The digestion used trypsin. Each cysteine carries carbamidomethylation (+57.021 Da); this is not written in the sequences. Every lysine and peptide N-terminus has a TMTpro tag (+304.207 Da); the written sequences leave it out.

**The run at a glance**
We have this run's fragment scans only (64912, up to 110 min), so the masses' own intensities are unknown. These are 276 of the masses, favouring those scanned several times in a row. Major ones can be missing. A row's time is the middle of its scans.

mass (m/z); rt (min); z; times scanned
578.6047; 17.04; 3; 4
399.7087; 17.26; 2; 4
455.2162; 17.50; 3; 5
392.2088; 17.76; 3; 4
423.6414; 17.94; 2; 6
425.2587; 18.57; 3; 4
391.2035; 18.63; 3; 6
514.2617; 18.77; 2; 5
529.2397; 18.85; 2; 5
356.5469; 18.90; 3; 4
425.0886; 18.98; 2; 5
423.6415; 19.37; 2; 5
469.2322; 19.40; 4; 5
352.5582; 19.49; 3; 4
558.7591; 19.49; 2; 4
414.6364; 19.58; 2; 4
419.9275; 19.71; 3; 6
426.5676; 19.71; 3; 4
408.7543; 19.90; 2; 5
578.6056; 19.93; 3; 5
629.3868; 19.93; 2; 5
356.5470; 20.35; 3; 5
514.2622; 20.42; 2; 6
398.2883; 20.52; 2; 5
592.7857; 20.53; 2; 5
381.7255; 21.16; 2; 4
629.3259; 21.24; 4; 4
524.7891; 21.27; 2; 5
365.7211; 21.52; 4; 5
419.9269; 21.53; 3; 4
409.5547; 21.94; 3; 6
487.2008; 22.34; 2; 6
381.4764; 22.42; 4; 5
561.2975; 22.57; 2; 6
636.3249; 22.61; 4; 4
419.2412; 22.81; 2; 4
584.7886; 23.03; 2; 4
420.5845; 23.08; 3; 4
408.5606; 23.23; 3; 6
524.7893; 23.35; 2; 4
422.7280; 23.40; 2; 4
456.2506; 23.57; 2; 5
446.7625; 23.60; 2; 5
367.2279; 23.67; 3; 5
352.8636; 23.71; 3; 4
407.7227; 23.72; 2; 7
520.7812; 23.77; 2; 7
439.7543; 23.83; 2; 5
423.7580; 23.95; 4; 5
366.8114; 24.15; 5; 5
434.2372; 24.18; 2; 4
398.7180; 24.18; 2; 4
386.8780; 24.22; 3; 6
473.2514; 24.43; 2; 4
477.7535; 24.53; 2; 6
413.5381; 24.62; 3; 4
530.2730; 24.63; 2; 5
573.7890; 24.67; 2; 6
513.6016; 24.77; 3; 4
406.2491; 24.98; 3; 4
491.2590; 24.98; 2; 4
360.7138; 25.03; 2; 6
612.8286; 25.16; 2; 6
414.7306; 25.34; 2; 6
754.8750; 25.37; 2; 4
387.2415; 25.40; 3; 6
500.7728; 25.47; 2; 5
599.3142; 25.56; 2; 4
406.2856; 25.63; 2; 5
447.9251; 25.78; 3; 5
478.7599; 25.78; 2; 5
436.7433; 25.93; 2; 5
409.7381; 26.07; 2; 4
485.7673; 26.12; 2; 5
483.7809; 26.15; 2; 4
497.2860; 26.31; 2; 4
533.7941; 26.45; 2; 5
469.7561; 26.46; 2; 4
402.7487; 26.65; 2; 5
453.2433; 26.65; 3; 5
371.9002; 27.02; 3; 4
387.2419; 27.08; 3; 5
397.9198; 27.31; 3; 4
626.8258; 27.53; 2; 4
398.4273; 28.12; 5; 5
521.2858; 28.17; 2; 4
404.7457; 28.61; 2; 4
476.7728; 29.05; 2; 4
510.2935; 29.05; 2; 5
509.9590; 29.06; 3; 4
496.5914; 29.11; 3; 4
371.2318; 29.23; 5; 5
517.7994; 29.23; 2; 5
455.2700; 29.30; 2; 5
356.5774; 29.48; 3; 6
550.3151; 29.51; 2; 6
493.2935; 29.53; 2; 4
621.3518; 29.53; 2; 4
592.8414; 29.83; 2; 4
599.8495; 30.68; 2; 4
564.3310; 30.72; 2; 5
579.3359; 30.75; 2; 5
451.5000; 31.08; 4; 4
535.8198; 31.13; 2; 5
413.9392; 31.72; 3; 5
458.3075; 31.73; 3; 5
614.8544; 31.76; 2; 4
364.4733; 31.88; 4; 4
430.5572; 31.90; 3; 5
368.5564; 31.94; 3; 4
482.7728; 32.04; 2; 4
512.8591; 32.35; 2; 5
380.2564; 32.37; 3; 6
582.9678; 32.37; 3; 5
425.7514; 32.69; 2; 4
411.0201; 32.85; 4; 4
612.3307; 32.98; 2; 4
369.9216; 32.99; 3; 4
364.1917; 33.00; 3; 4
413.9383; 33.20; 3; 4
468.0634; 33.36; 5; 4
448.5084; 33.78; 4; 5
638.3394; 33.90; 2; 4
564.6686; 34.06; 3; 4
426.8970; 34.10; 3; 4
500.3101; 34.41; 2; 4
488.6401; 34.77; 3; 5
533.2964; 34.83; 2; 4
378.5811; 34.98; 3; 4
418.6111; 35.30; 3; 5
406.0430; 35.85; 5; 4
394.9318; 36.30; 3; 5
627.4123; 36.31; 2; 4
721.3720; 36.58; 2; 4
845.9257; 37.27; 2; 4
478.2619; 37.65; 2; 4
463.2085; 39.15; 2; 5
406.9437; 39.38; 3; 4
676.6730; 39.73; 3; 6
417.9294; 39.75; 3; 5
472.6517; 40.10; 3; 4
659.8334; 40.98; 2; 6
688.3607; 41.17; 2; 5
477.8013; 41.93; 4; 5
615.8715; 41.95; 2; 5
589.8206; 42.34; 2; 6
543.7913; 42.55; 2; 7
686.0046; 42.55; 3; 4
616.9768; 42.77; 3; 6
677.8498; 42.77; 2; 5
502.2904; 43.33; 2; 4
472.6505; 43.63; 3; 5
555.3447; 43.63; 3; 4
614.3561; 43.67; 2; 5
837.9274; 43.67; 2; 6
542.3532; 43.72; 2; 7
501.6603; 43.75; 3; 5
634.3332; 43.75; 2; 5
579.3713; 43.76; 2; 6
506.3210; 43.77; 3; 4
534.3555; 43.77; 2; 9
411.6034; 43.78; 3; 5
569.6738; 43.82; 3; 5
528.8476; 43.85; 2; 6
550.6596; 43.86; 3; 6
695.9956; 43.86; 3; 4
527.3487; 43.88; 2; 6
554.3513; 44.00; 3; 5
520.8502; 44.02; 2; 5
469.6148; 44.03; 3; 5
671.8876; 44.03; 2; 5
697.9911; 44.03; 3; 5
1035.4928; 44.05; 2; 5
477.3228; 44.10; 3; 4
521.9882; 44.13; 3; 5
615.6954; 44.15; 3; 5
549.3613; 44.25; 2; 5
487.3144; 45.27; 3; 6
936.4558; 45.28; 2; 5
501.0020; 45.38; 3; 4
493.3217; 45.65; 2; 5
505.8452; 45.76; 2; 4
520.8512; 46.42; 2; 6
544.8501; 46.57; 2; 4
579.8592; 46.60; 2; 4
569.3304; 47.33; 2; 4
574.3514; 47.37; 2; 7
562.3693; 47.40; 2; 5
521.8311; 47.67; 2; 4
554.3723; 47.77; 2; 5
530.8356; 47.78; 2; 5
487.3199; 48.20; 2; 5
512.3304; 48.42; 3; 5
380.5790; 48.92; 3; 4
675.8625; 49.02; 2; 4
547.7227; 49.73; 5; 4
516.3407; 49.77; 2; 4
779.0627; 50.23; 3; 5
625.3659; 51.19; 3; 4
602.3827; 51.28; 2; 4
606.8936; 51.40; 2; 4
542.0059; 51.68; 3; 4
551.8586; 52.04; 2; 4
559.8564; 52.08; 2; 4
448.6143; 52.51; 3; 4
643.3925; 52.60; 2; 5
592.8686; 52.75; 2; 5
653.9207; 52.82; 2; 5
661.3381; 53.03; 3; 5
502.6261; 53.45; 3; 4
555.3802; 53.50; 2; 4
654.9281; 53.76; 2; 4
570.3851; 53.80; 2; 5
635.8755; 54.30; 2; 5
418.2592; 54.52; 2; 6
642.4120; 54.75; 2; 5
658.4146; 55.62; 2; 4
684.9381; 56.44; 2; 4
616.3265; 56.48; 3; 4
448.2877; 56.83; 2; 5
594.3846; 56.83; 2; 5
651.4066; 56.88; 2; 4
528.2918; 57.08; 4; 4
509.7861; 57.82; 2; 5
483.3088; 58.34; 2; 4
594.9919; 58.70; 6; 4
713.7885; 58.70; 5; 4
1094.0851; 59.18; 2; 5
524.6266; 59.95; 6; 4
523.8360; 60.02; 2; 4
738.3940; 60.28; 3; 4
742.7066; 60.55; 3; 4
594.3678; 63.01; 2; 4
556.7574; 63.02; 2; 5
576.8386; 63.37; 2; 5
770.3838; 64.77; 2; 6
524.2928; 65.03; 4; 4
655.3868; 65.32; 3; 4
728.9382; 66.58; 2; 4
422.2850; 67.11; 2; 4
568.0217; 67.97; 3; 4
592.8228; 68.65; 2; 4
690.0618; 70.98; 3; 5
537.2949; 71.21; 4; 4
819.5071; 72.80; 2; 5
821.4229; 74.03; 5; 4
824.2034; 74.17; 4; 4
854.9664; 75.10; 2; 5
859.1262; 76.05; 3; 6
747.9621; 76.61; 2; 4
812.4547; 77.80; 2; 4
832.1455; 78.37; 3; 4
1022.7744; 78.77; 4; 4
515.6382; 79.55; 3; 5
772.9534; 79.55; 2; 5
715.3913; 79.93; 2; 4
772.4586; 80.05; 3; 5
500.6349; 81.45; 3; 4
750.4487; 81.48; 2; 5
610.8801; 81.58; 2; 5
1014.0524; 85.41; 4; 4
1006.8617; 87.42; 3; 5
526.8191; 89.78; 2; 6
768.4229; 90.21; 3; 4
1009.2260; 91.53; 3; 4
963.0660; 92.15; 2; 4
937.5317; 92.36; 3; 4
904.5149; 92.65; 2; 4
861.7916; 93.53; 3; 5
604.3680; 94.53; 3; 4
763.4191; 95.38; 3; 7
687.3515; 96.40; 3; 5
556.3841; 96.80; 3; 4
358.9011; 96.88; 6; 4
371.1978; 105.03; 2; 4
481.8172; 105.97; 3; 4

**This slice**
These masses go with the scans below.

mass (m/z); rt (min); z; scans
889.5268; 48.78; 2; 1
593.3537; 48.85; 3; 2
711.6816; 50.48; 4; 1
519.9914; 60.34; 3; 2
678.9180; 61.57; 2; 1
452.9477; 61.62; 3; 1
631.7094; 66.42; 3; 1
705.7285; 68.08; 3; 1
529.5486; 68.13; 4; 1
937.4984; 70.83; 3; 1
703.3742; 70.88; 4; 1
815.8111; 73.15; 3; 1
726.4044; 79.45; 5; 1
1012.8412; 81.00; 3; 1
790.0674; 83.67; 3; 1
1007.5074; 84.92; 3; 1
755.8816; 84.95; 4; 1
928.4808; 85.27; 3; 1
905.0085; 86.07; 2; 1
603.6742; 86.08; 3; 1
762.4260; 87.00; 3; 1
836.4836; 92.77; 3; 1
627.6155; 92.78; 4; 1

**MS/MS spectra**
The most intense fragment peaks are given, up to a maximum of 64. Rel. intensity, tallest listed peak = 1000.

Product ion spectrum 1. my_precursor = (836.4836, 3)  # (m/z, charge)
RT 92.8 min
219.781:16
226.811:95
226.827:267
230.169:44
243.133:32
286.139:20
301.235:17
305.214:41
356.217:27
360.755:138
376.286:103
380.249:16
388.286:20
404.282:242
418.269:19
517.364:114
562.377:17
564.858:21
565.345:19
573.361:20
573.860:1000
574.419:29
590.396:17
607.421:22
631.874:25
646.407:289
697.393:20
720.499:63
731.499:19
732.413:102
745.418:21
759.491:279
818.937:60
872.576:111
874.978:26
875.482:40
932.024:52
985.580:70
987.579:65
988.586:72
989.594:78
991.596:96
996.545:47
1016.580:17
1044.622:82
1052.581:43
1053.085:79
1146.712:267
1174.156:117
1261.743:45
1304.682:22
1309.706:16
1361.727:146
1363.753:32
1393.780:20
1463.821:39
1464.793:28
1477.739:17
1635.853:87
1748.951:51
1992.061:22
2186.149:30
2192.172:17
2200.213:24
Sequences that fit: {"VIEIIGDAMDPLTDLKR": "confident"}
Matched peaks: 243.13 is IE internal, 286.14 is IGD internal, 305.21 is intact tag, 356.22 is IEI internal, 360.76 is y3(2+), 376.29 is a1, 404.28 is b1, 418.27 is y4(2+), 517.36 is b2, 564.86 is y7-H2O(2+), 565.35 is y7-NH3(2+), 573.86 is y7(2+), 590.40 is y2-NH3, 607.42 is y2, 646.41 is b3, 720.50 is y3, 731.50 is a4, 732.41 is y10(2+), 759.49 is b4, 872.58 is b5, 874.98 is y13(2+), 875.48 is y13(2+)+i, 1044.62 is b7, 1052.58 is y16(2+), 1053.09 is y16(2+)+i, 1146.71 is y7, 1261.74 is y8, 1361.73 is b10, 1463.82 is y10, 1635.85 is y12, 1748.95 is y13

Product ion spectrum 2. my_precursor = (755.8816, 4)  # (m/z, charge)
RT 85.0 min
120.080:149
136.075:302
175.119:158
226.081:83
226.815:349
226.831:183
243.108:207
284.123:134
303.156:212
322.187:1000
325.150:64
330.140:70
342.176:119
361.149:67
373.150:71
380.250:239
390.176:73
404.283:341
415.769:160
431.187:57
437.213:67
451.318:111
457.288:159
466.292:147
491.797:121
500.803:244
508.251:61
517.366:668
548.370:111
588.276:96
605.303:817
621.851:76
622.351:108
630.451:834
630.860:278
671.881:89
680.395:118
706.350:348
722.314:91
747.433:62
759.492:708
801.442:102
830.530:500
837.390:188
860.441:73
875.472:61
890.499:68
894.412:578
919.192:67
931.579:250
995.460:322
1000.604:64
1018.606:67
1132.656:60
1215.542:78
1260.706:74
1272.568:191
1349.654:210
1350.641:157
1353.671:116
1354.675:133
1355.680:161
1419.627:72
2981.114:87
Sequences that fit: {"VLIEATSNQVNQFGGYTGMTPADFR": "confident"}
Matched peaks: 120.08 is F immonium, 136.08 is Y immonium, 175.12 is y1, 243.11 is NQ internal, 284.12 is PAD internal, 303.16 is y5(2+), 322.19 is y2, 330.14 is SNQ internal, 342.18 is NQV internal, 390.18 is NQF internal, 404.28 is b1, 431.19 is TSNQ internal, 437.21 is y3, 508.25 is y4, 517.37 is b2, 588.28 is y5-NH3, 605.30 is y5, 630.45 is b3, 706.35 is y6, 759.49 is b4, 830.53 is b5, 837.39 is y7, 894.41 is y8, 931.58 is b6, 995.46 is y9, 1000.60 is b7-H2O, 1018.61 is b7, 1132.66 is b8, 1215.54 is y11, 1260.71 is b9, 1272.57 is y12, 1419.63 is y13

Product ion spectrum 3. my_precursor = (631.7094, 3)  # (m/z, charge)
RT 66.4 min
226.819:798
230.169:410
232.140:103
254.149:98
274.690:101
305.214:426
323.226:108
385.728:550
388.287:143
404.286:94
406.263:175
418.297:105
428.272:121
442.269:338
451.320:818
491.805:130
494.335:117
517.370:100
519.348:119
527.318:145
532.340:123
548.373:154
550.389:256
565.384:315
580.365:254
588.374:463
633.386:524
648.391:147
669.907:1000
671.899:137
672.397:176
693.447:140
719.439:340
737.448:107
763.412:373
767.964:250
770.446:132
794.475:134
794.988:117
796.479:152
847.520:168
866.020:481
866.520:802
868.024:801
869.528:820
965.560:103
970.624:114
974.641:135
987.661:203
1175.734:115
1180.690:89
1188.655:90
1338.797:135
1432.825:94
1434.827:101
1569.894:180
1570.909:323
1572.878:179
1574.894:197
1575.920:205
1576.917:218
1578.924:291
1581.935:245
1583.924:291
Sequences that fit: {"ITNHLVAM[+15.9949]IEK": "confident"}
Matched peaks: 305.21 is intact tag, 385.73 is b4(2+), 418.30 is b1, 442.27 is b5(2+), 451.32 is y1, 491.81 is b6(2+), 519.35 is b2, 527.32 is b7(2+), 580.37 is y2, 633.39 is b3, 693.45 is y3, 770.45 is b4, 847.52 is y5-CH4SO, 965.56 is b6-NH3

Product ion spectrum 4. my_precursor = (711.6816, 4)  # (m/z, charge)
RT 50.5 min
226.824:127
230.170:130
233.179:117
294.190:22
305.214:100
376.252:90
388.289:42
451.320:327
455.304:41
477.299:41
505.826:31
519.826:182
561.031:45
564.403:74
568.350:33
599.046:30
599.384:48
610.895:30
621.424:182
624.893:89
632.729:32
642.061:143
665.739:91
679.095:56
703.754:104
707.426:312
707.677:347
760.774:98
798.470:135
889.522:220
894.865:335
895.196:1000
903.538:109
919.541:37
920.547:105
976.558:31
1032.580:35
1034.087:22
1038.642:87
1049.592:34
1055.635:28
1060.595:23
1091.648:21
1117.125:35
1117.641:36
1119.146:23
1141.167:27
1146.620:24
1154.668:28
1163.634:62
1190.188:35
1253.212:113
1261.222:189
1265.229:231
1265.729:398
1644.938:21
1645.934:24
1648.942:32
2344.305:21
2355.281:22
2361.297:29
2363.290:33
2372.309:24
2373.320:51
Sequences that fit: {"ATKEPIKNEANNGLK": "confident"}
Matched peaks: 305.21 is intact tag, 376.25 is b1, 451.32 is y1, 455.30 is b3(2+), 477.30 is b2, 519.83 is b4(2+), 561.03 is b7(3+), 564.40 is y2, 568.35 is b5(2+), 599.05 is b8(3+), 599.38 is b8(3+)+i, 621.42 is y3, 624.89 is b6(2+), 642.06 is b9(3+), 665.74 is b10(3+), 703.75 is b11(3+), 707.43 is precursor-NH3(4+), 707.68 is precursor-NH3(4+)+i, 760.77 is b13(3+), 798.47 is y9(2+), 903.54 is y11(2+), 920.55 is y6, 1038.64 is b4, 1049.59 is y7, 1163.63 is y8

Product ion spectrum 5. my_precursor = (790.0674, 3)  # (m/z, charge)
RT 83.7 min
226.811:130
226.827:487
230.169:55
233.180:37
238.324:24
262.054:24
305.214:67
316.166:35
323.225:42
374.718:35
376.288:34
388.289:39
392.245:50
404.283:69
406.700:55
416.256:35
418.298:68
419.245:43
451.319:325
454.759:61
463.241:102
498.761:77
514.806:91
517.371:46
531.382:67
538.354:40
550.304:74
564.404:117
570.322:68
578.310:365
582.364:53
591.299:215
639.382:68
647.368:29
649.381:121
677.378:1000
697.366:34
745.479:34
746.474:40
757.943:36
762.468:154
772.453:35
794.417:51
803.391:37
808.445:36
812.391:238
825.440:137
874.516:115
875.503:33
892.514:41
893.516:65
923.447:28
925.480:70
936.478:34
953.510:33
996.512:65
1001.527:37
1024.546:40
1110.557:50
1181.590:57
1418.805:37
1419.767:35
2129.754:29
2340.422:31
Sequences that fit: {"NMFDLANAYAQGEGMK": "confident"}
Matched peaks: 305.21 is intact tag, 451.32 is y1, 550.30 is b2, 582.36 is y2, 639.38 is y3, 697.37 is b3, 812.39 is b4, 825.44 is y5, 925.48 is b5, 936.48 is y6-NH3, 953.51 is y6, 996.51 is b6, 1024.55 is y7, 1110.56 is b7, 1181.59 is b8

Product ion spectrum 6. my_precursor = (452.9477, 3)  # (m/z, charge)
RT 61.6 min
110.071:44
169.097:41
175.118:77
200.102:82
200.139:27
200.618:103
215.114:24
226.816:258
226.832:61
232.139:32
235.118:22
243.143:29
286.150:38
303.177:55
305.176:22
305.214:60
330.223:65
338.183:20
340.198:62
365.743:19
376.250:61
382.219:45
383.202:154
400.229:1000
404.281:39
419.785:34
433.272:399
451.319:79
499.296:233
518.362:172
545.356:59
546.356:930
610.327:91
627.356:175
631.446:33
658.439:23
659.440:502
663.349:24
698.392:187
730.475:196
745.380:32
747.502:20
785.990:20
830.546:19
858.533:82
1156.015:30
Sequences that fit: {"AGILAQVPAGR": "confident"}
Matched peaks: 169.10 is PA internal, 175.12 is y1, 200.10 is AQ internal, 200.62 is y4(2+), 215.11 is y2-NH3, 232.14 is y2, 286.15 is y3-NH3, 303.18 is y3, 305.21 is intact tag, 376.25 is b1, 382.22 is y4-H2O, 383.20 is y4-NH3, 400.23 is y4, 433.27 is b2, 499.30 is y5, 518.36 is a3, 546.36 is b3, 610.33 is y6-NH3, 627.36 is y6, 631.45 is a4, 659.44 is b4, 698.39 is y7, 730.48 is b5, 858.53 is b6

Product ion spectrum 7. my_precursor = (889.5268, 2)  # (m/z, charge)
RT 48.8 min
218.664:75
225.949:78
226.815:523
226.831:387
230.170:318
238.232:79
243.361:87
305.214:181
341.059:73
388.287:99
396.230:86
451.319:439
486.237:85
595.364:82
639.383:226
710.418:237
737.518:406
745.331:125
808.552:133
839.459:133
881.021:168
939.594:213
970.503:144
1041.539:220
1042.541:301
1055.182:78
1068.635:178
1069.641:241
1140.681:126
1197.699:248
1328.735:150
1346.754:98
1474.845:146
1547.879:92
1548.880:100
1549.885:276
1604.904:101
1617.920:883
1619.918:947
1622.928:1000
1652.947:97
Sequences that fit: {"KAMEAGMK": "confident"}
Matched peaks: 305.21 is intact tag, 451.32 is y1, 639.38 is y3, 710.42 is y4, 737.52 is b1, 808.55 is b2, 839.46 is y5, 881.02 is precursor-NH3(2+), 939.59 is b3, 970.50 is y6, 1041.54 is y7, 1068.64 is b4

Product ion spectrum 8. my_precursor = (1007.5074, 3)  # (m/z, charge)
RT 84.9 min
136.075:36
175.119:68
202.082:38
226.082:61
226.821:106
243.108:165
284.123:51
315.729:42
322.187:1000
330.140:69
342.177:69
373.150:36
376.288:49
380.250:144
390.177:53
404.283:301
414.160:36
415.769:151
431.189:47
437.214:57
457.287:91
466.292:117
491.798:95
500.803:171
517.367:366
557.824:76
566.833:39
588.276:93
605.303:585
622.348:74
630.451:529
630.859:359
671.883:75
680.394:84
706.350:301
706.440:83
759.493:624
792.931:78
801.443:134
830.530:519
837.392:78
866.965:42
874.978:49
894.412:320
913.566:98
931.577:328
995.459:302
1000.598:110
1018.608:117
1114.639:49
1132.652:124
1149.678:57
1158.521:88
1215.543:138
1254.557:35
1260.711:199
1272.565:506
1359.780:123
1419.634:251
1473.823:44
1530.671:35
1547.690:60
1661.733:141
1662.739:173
Same neutral mass as scan 2, in a different charge state and at about the same time. Recurring here: scan 2's y5, y6, y7, y8, y9, y11, y12 and y13.
Sequences that fit: {"VLIEATSNQVNQFGGYTGMTPADFR": "confident"}
Matched peaks: 136.08 is Y immonium, 175.12 is y1, 202.08 is SN internal, 243.11 is NQ internal, 284.12 is PAD internal, 322.19 is y2, 330.14 is SNQ internal, 342.18 is NQV internal, 376.29 is a1, 390.18 is NQF internal, 404.28 is b1, 431.19 is TSNQ internal, 437.21 is y3, 517.37 is b2, 588.28 is y5-NH3, 605.30 is y5, 630.45 is b3, 706.35 is y6, 759.49 is b4, 830.53 is b5, 837.39 is y7, 894.41 is y8, 913.57 is b6-H2O, 931.58 is b6, 995.46 is y9, 1000.60 is b7-H2O, 1018.61 is b7, 1114.64 is b8-H2O, 1132.65 is b8, 1158.52 is y10, 1215.54 is y11, 1254.56 is y12-H2O, 1260.71 is b9, 1272.57 is y12, 1359.78 is b10, 1419.63 is y13, 1473.82 is b11, 1530.67 is y14-NH3, 1547.69 is y14, 1661.73 is y15, 1662.74 is y15+i

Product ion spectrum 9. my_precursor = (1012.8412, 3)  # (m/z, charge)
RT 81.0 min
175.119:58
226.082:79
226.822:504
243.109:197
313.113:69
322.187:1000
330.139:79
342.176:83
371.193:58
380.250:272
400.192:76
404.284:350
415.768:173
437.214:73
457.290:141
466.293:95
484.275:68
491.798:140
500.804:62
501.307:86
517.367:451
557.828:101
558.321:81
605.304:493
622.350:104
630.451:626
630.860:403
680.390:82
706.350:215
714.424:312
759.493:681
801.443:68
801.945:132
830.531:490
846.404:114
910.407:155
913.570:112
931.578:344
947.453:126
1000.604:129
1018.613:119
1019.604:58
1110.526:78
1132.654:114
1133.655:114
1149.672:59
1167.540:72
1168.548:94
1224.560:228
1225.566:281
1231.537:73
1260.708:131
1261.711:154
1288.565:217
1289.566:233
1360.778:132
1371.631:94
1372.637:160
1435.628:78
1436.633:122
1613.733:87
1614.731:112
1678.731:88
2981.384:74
Relative to scan 8, the neutral mass is about 16.00 Da heavier. Shared peaks include that scan's b7, b8, b9, y1, y2, y3, y5 and y6. Moved by the same mass: that scan's y8 to 910.41, y11 to 1231.54, y12 to 1288.57, y13 to 1435.63.
Sequences that fit: {"VLIEATSNQVNQFGGYTGM[+15.9949]TPADFR": "confident"}
Matched peaks: 175.12 is y1, 243.11 is NQ internal, 322.19 is y2, 330.14 is SNQ internal, 342.18 is NQV internal, 404.28 is b1, 437.21 is y3, 517.37 is b2, 605.30 is y5, 630.45 is b3, 706.35 is y6, 759.49 is b4, 830.53 is b5, 846.40 is y8-CH4SO, 910.41 is y8, 913.57 is b6-H2O, 931.58 is b6, 947.45 is y9-CH4SO, 1000.60 is b7-H2O, 1018.61 is b7, 1110.53 is y10-CH4SO, 1132.65 is b8, 1133.66 is b8+i, 1167.54 is y11-CH4SO, 1168.55 is y11-CH4SO+i, 1224.56 is y12-CH4SO, 1225.57 is y12-CH4SO+i, 1231.54 is y11, 1260.71 is b9, 1261.71 is b9+i, 1288.57 is y12, 1289.57 is y12+i, 1371.63 is y13-CH4SO, 1435.63 is y13, 1436.63 is y13+i, 1613.73 is y15-CH4SO, 1614.73 is y15-CH4SO+i

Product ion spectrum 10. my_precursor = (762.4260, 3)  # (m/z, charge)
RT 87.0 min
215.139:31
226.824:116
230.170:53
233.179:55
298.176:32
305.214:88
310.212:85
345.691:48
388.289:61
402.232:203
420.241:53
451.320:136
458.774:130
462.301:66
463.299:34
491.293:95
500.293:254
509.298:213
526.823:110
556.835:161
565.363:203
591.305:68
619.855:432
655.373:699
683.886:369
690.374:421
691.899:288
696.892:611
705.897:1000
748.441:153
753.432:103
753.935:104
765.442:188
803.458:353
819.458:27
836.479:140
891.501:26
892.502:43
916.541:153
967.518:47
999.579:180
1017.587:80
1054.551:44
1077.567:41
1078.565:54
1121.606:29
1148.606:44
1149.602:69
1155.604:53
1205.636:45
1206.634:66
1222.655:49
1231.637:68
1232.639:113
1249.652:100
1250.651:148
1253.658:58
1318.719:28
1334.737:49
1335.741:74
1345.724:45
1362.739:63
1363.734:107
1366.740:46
Sequences that fit: {"N[+0.9840]GGGVILTITSMAAENK": "confident"}
Matched peaks: 305.21 is intact tag, 420.24 is b1, 451.32 is y1, 565.36 is y2, 591.31 is b4, 690.37 is b5, 765.44 is y4, 803.46 is b6, 819.46 is y5-NH3, 836.48 is y5, 916.54 is b7, 967.52 is y6, 999.58 is b8-H2O, 1017.59 is b8, 1054.55 is y7, 1155.60 is y8

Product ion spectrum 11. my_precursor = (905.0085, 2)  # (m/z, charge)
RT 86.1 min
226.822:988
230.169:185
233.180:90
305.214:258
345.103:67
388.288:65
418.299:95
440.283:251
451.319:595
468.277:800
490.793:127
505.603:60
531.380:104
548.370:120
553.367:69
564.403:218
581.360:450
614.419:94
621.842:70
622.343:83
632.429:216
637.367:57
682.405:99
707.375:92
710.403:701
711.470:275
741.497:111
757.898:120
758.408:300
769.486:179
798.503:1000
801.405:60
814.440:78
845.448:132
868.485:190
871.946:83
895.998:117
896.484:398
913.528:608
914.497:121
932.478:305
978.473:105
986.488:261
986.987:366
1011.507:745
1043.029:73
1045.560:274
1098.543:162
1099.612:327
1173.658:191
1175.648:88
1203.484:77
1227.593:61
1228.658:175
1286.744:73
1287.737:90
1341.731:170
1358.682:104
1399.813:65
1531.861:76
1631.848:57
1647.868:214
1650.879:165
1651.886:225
Sequences that fit: {"YLEWN[+0.9840]SFLK": "confident"}
Matched peaks: 305.21 is intact tag, 440.28 is a1, 451.32 is y1, 468.28 is b1, 553.37 is a2, 564.40 is y2, 581.36 is b2, 682.41 is a3, 710.40 is b3, 711.47 is y3, 798.50 is y4, 868.49 is a4, 896.00 is precursor-H2O(2+), 896.48 is b4, 913.53 is y5, 1011.51 is b5, 1098.54 is b6, 1099.61 is y6, 1227.59 is b7-H2O, 1228.66 is y7, 1341.73 is y8, 1358.68 is b8

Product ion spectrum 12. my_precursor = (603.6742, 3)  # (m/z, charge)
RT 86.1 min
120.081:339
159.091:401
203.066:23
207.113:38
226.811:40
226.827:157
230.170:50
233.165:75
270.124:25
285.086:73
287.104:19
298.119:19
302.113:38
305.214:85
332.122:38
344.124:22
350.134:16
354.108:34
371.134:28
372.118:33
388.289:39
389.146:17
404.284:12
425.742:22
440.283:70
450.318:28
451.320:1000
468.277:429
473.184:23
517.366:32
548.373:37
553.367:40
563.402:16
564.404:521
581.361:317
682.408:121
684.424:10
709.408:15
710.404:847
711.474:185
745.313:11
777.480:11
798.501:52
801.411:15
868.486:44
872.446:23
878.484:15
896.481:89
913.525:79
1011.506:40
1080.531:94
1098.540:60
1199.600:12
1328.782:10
The same neutral mass as scan 11, at another charge and at about the same time. Recurring here: that scan's b4, b5, b6, y1, y2, y3, y4 and y5.
Sequences that fit: {"YLEWN[+0.9840]SFLK": "confident"}
Matched peaks: 120.08 is F immonium, 159.09 is W immonium, 203.07 is N[+0.9840]S internal, 302.11 is WN[+0.9840] internal, 305.21 is intact tag, 332.12 is N[+0.9840]SF-H2O internal, 350.13 is N[+0.9840]SF internal, 371.13 is WN[+0.9840]S-H2O internal, 389.15 is WN[+0.9840]S internal, 440.28 is a1, 451.32 is y1, 468.28 is b1, 553.37 is a2, 564.40 is y2, 581.36 is b2, 682.41 is a3, 710.40 is b3, 711.47 is y3, 798.50 is y4, 868.49 is a4, 896.48 is b4, 913.53 is y5, 1011.51 is b5, 1080.53 is b6-H2O, 1098.54 is b6

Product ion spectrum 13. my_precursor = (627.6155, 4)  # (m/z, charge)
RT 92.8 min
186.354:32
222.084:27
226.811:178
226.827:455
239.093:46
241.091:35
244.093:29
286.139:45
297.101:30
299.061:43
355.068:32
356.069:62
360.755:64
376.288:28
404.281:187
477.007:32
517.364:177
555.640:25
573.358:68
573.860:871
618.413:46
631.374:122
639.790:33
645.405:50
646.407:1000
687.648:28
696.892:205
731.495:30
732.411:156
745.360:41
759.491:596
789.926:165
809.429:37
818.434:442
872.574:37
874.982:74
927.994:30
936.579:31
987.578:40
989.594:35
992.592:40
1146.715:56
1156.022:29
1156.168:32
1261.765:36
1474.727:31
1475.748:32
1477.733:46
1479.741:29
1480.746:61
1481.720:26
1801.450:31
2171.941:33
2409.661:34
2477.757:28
Same neutral mass as scan 1, at another charge and at about the same time. Recurring here: scan 1's b3, b4, b5, y3(2+), y7, y7(2+), y10(2+) and y13(2+).
Sequences that fit: {"VIEIIGDAMDPLTDLKR": "confident"}
Matched peaks: 244.09 is GDA internal, 286.14 is IGD internal, 360.76 is y3(2+), 376.29 is a1, 404.28 is b1, 517.36 is b2, 573.86 is y7(2+), 618.41 is a3, 631.37 is y8(2+), 646.41 is b3, 696.89 is y9(2+), 731.50 is a4, 732.41 is y10(2+), 759.49 is b4, 789.93 is y11(2+), 809.43 is y12-H2O(2+), 818.43 is y12(2+), 872.57 is b5, 874.98 is y13(2+), 936.58 is y5, 1146.72 is y7

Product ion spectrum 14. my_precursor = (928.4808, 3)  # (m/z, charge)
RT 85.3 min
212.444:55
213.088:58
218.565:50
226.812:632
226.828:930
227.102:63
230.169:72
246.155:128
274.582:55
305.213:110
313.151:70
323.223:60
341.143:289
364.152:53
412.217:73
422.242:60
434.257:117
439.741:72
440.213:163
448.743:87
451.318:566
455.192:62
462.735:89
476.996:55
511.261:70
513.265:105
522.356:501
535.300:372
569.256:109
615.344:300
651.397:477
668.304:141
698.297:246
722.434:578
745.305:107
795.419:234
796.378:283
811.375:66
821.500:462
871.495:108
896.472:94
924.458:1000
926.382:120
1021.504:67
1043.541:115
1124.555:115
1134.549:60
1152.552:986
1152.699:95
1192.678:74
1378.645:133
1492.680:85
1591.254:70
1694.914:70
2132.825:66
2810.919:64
Sequences that fit: {"ETPYEPMPENVEEIVAQ[+0.9840]AK": "confident"}
Matched peaks: 227.10 is EP internal, 305.21 is intact tag, 341.14 is PEN internal, 434.26 is b1, 440.21 is PENV internal, 451.32 is y1, 455.19 is EPMP internal, 522.36 is y2, 535.30 is b2, 569.26 is PENVE internal, 651.40 is y3, 668.30 is PMPENV internal, 698.30 is PENVEE internal, 722.43 is y4, 795.42 is b4, 821.50 is y5, 924.46 is b5, 1021.50 is b6, 1124.56 is a7, 1134.55 is b7-H2O, 1152.55 is b7, 1192.68 is y8, 1378.65 is b9, 1492.68 is b10

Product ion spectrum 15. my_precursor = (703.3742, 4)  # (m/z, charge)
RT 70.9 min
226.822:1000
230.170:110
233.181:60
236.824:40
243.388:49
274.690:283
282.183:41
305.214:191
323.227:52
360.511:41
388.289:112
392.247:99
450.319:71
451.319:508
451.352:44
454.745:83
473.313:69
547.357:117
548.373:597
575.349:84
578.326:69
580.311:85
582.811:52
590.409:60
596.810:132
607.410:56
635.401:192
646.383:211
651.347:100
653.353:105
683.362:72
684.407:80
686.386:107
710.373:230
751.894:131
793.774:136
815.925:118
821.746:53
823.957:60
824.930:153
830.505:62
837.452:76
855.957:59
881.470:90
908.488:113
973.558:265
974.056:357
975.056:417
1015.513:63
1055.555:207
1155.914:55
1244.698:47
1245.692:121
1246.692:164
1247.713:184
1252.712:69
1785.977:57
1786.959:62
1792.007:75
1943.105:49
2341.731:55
Sequences that fit: {"GSMASVAFHLNTQLNNGESPK": "confident"}
Matched peaks: 274.69 is y2(2+), 305.21 is intact tag, 451.32 is y1, 548.37 is y2, 580.31 is b3, 596.81 is b9(2+), 635.40 is y3, 651.35 is b4, 653.35 is b10(2+), 710.37 is b11(2+), 751.89 is b12-H2O(2+), 815.93 is b13-H2O(2+), 824.93 is b13(2+), 837.45 is b6, 881.47 is b14(2+), 908.49 is b7, 1015.51 is b17-NH3(2+), 1055.56 is b8

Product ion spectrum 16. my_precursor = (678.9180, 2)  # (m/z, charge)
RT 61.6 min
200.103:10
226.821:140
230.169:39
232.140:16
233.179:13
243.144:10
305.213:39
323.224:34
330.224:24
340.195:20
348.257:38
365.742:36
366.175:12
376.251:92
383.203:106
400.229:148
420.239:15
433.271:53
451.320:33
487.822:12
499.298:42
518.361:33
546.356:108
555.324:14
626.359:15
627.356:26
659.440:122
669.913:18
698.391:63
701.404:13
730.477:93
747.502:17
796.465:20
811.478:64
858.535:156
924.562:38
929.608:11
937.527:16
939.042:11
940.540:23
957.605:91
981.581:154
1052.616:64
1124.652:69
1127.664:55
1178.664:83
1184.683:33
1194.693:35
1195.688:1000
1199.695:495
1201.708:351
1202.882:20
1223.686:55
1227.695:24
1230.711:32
The same neutral mass as scan 6, at another charge and at about the same time. Recurring here: scan 6's b4, b5, b6, y2, y4, y5, y6 and y7.
Sequences that fit: {"AGILAQVPAGR": "confident"}
Matched peaks: 232.14 is y2, 305.21 is intact tag, 348.26 is a1, 376.25 is b1, 383.20 is y4-NH3, 400.23 is y4, 433.27 is b2, 499.30 is y5, 518.36 is a3, 546.36 is b3, 627.36 is y6, 659.44 is b4, 669.91 is precursor-H2O(2+), 698.39 is y7, 730.48 is b5, 811.48 is y8, 858.54 is b6, 924.56 is y9, 929.61 is a7, 957.61 is b7, 981.58 is y10

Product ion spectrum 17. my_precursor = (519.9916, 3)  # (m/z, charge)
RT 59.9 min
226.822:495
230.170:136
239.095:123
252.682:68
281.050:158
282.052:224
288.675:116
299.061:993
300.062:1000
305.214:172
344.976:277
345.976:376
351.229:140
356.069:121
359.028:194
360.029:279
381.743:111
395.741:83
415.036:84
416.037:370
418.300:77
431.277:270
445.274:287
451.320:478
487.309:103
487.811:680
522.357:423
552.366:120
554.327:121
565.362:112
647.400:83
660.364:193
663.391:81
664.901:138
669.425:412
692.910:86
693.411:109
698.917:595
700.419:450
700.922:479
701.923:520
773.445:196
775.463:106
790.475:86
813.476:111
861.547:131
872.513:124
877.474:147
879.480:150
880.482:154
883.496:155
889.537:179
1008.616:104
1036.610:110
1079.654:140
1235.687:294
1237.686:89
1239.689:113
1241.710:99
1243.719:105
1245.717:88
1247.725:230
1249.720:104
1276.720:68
Sequences that fit: {"RDTLVFAK": "likely", "VTERVFAK": "unlikely"}
The fragments do not clearly separate these candidates.
Matched peaks (top candidate): 288.68 is b2(2+), 305.21 is intact tag, 395.74 is b4(2+), 445.27 is b5(2+), 451.32 is y1, 522.36 is y2, 554.33 is b7(2+), 660.36 is b3-NH3, 669.43 is y3, 773.45 is b4-NH3, 790.48 is b4, 861.55 is a5, 872.51 is b5-NH3, 889.54 is b5, 1008.62 is a6, 1036.61 is b6

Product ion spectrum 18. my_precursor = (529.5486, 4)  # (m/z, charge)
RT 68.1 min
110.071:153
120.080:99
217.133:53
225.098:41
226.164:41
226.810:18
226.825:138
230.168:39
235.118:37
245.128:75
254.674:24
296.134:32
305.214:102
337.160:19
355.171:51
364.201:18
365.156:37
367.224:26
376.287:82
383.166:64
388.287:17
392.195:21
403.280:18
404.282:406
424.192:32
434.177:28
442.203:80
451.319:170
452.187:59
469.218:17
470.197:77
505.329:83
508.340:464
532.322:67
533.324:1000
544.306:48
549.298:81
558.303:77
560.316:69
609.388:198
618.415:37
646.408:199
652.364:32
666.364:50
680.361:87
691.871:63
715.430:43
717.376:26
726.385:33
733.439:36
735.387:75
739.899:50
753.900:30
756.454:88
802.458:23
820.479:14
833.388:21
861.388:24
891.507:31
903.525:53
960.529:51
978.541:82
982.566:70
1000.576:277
Sequences that fit: {"VEISSASHPFFTGK": "confident"}
Matched peaks: 110.07 is H immonium, 120.08 is F immonium, 217.13 is PF-CO internal, 225.10 is SH internal, 226.16 is y1(2+), 235.12 is HP internal, 245.13 is PF internal, 254.67 is y2(2+), 296.13 is ASH internal, 305.21 is intact tag, 376.29 is a1, 383.17 is SASH internal, 392.20 is PFF internal, 404.28 is b1, 451.32 is y1, 469.22 is SHPF internal, 505.33 is a2, 508.34 is y2, 533.32 is b2, 549.30 is b8-H2O(2+), 558.30 is b8(2+), 560.32 is y7-H2O(2+), 609.39 is y3, 618.42 is a3, 646.41 is b3, 680.36 is b10(2+), 691.87 is y10(2+), 715.43 is b4-H2O, 726.39 is y11-H2O(2+), 733.44 is b4, 735.39 is y11(2+), 753.90 is b11(2+), 756.45 is y4, 802.46 is b5-H2O, 820.48 is b5, 891.51 is b6, 903.53 is y5, 960.53 is b7-H2O, 978.54 is b7, 982.57 is y6-H2O, 1000.58 is y6

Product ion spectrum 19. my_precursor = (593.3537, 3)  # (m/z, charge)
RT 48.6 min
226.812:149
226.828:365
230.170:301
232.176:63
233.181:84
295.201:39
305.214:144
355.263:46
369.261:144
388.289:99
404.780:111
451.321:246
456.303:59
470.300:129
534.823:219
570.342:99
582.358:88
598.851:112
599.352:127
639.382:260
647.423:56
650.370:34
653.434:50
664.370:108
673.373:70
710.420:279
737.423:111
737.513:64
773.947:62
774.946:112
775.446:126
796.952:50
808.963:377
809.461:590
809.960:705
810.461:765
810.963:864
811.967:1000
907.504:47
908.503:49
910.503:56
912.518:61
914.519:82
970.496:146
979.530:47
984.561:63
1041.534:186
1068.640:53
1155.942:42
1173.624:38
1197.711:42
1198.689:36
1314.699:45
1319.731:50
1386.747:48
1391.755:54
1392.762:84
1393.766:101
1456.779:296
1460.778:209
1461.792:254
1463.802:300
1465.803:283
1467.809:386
The same neutral mass as scan 7, at another charge and at about the same time. Recurring here: scan 7's b1, b4, y1, y3, y4, y6 and y7.
Sequences that fit: {"KAMEAGMK": "confident"}
Matched peaks: 305.21 is intact tag, 369.26 is b1(2+), 404.78 is b2(2+), 451.32 is y1, 470.30 is b3(2+), 534.82 is b4(2+), 570.34 is b5(2+), 582.36 is y2, 598.85 is b6(2+), 599.35 is b6(2+)+i, 639.38 is y3, 664.37 is b7(2+), 710.42 is y4, 737.51 is b1, 970.50 is y6, 1041.53 is y7, 1068.64 is b4

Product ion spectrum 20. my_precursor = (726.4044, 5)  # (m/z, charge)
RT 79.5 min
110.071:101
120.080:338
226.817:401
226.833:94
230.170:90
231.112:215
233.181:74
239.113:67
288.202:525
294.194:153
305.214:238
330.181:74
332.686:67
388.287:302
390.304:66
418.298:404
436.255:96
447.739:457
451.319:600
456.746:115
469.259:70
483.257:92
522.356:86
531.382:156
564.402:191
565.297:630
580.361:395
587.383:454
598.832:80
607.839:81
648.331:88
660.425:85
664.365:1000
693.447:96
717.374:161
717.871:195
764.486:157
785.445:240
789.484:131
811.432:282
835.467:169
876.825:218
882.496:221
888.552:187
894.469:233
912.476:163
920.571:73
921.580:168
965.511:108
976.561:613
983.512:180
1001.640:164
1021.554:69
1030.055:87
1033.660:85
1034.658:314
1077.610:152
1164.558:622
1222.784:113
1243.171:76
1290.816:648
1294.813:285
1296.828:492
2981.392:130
Sequences that fit: {"MEVFTAPGKPTVVVDYAHTPDALEK": "confident"}
Matched peaks: 110.07 is H immonium, 120.08 is F immonium, 239.11 is HT internal, 305.21 is intact tag, 436.26 is b1, 451.32 is y1, 565.30 is b2, 580.36 is y2, 587.38 is PGK internal, 598.83 is y8-H2O(2+), 607.84 is y8(2+), 664.37 is b3, 693.45 is y3, 764.49 is y4, 785.45 is b9(2+), 811.43 is b4, 882.50 is y19(3+), 894.47 is b5-H2O, 912.48 is b5, 965.51 is b6-H2O, 976.56 is y6, 983.51 is b6, 1030.06 is y16(2+), 1077.61 is y7

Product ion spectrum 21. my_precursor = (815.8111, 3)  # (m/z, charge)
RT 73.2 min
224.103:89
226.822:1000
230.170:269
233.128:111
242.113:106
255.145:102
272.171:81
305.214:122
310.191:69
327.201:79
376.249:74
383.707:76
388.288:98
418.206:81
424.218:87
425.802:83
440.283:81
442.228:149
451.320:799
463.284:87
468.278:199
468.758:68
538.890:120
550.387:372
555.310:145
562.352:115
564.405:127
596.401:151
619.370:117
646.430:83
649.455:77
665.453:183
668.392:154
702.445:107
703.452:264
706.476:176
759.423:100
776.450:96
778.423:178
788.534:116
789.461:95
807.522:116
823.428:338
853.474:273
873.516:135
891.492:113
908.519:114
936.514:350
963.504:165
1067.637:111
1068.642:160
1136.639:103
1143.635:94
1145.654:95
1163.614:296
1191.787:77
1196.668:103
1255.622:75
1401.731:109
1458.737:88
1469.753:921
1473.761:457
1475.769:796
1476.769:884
Sequences that fit: no reliable match
A peptide near this m/z would explain some peaks: GTVGM[+15.9949]GIPGSISPYTGVVK, charge 3, m/z 815.46; its peaks: 451.32 is y1, 463.28 is b2, 550.39 is y2, 562.35 is b3, 619.37 is b4, 649.46 is y3, 706.48 is y4, 807.52 is y5, 823.43 is b6, 936.51 is b7, 1067.64 is y7

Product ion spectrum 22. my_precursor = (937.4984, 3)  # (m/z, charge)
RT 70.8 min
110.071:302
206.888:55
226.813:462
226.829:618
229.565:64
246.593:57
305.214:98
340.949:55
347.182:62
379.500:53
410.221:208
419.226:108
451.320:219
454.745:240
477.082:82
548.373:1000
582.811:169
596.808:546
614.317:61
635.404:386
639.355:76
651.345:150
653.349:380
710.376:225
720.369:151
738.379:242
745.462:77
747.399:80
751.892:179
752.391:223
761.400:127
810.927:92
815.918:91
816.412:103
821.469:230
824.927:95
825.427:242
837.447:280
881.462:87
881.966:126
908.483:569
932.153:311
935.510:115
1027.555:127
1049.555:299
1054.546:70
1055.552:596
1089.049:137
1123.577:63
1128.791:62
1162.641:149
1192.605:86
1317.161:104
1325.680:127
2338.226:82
Same neutral mass as scan 15, at another charge and at about the same time. Shared peaks include scan 15's b9(2+), b10(2+), b11(2+), b13(2+), b14(2+), y1, y2 and y3.
Sequences that fit: {"GSMASVAFHLNTQLNNGESPK": "confident"}
Matched peaks: 110.07 is H immonium, 305.21 is intact tag, 451.32 is y1, 548.37 is y2, 596.81 is b9(2+), 635.40 is y3, 651.35 is b4, 653.35 is b10(2+), 710.38 is b11(2+), 720.37 is b5-H2O, 738.38 is b5, 751.89 is b12-H2O(2+), 752.39 is b12-H2O(2+)+i, 815.92 is b13-H2O(2+), 816.41 is b13-NH3(2+), 821.47 is y5, 824.93 is b13(2+), 837.45 is b6, 881.46 is b14(2+), 881.97 is b14(2+)+i, 908.48 is b7, 935.51 is y6, 1027.56 is a8, 1049.56 is y7, 1055.55 is b8, 1162.64 is y8, 1192.61 is b9

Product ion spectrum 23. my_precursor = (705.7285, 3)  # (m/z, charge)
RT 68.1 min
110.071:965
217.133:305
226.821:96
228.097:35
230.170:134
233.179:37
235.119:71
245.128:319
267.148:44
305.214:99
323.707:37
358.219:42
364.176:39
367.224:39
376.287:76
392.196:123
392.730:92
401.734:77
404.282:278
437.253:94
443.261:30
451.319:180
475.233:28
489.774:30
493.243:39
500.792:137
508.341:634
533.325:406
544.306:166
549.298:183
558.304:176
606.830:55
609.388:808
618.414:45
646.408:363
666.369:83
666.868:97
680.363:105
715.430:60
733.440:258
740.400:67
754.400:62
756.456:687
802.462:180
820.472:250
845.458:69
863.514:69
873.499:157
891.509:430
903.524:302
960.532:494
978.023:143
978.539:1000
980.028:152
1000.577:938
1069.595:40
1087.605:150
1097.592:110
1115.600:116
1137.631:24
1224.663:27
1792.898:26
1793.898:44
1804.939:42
The same neutral mass as scan 18, in a different charge state and at about the same time. Recurring here: that scan's b8(2+), b10(2+), y1, y2, y3, y4, y5 and y6.
Sequences that fit: {"VEISSASHPFFTGK": "confident"}
Matched peaks: 110.07 is H immonium, 217.13 is PF-CO internal, 235.12 is HP internal, 245.13 is PF internal, 305.21 is intact tag, 376.29 is a1, 392.20 is PFF internal, 404.28 is b1, 443.26 is y5-H2O(2+), 451.32 is y1, 493.24 is PFFT internal, 500.79 is y6(2+), 508.34 is y2, 533.33 is b2, 549.30 is b8-H2O(2+), 558.30 is b8(2+), 606.83 is b9(2+), 609.39 is y3, 618.41 is a3, 646.41 is b3, 680.36 is b10(2+), 715.43 is b4-H2O, 733.44 is b4, 756.46 is y4, 802.46 is b5-H2O, 820.47 is b5, 863.51 is a6, 873.50 is b6-H2O, 891.51 is b6, 903.52 is y5, 960.53 is b7-H2O, 978.54 is b7, 1000.58 is y6, 1087.61 is a8, 1097.59 is b8-H2O, 1115.60 is b8, 1137.63 is y7, 1224.66 is y8

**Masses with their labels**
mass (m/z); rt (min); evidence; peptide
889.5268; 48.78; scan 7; KAMEAGMK
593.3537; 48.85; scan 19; KAMEAGMK
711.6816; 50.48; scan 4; ATKEPIKNEANNGLK
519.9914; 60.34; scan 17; RDTLVFAK (uncertain)
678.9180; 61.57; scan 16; AGILAQVPAGR
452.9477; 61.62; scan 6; AGILAQVPAGR
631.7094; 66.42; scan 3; ITNHLVAM[+15.9949]IEK
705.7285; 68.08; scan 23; VEISSASHPFFTGK
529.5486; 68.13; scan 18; VEISSASHPFFTGK
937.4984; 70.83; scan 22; GSMASVAFHLNTQLNNGESPK
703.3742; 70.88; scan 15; GSMASVAFHLNTQLNNGESPK
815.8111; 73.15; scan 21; not assigned
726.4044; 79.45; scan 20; MEVFTAPGKPTVVVDYAHTPDALEK
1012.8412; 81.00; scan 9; VLIEATSNQVNQFGGYTGM[+15.9949]TPADFR
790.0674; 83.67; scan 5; NMFDLANAYAQGEGMK
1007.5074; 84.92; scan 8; VLIEATSNQVNQFGGYTGMTPADFR
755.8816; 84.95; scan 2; VLIEATSNQVNQFGGYTGMTPADFR
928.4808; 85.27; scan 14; ETPYEPMPENVEEIVAQ[+0.9840]AK
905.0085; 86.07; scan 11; YLEWN[+0.9840]SFLK
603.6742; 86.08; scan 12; YLEWN[+0.9840]SFLK
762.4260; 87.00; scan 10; N[+0.9840]GGGVILTITSMAAENK
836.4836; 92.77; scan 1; VIEIIGDAMDPLTDLKR
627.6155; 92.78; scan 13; VIEIIGDAMDPLTDLKR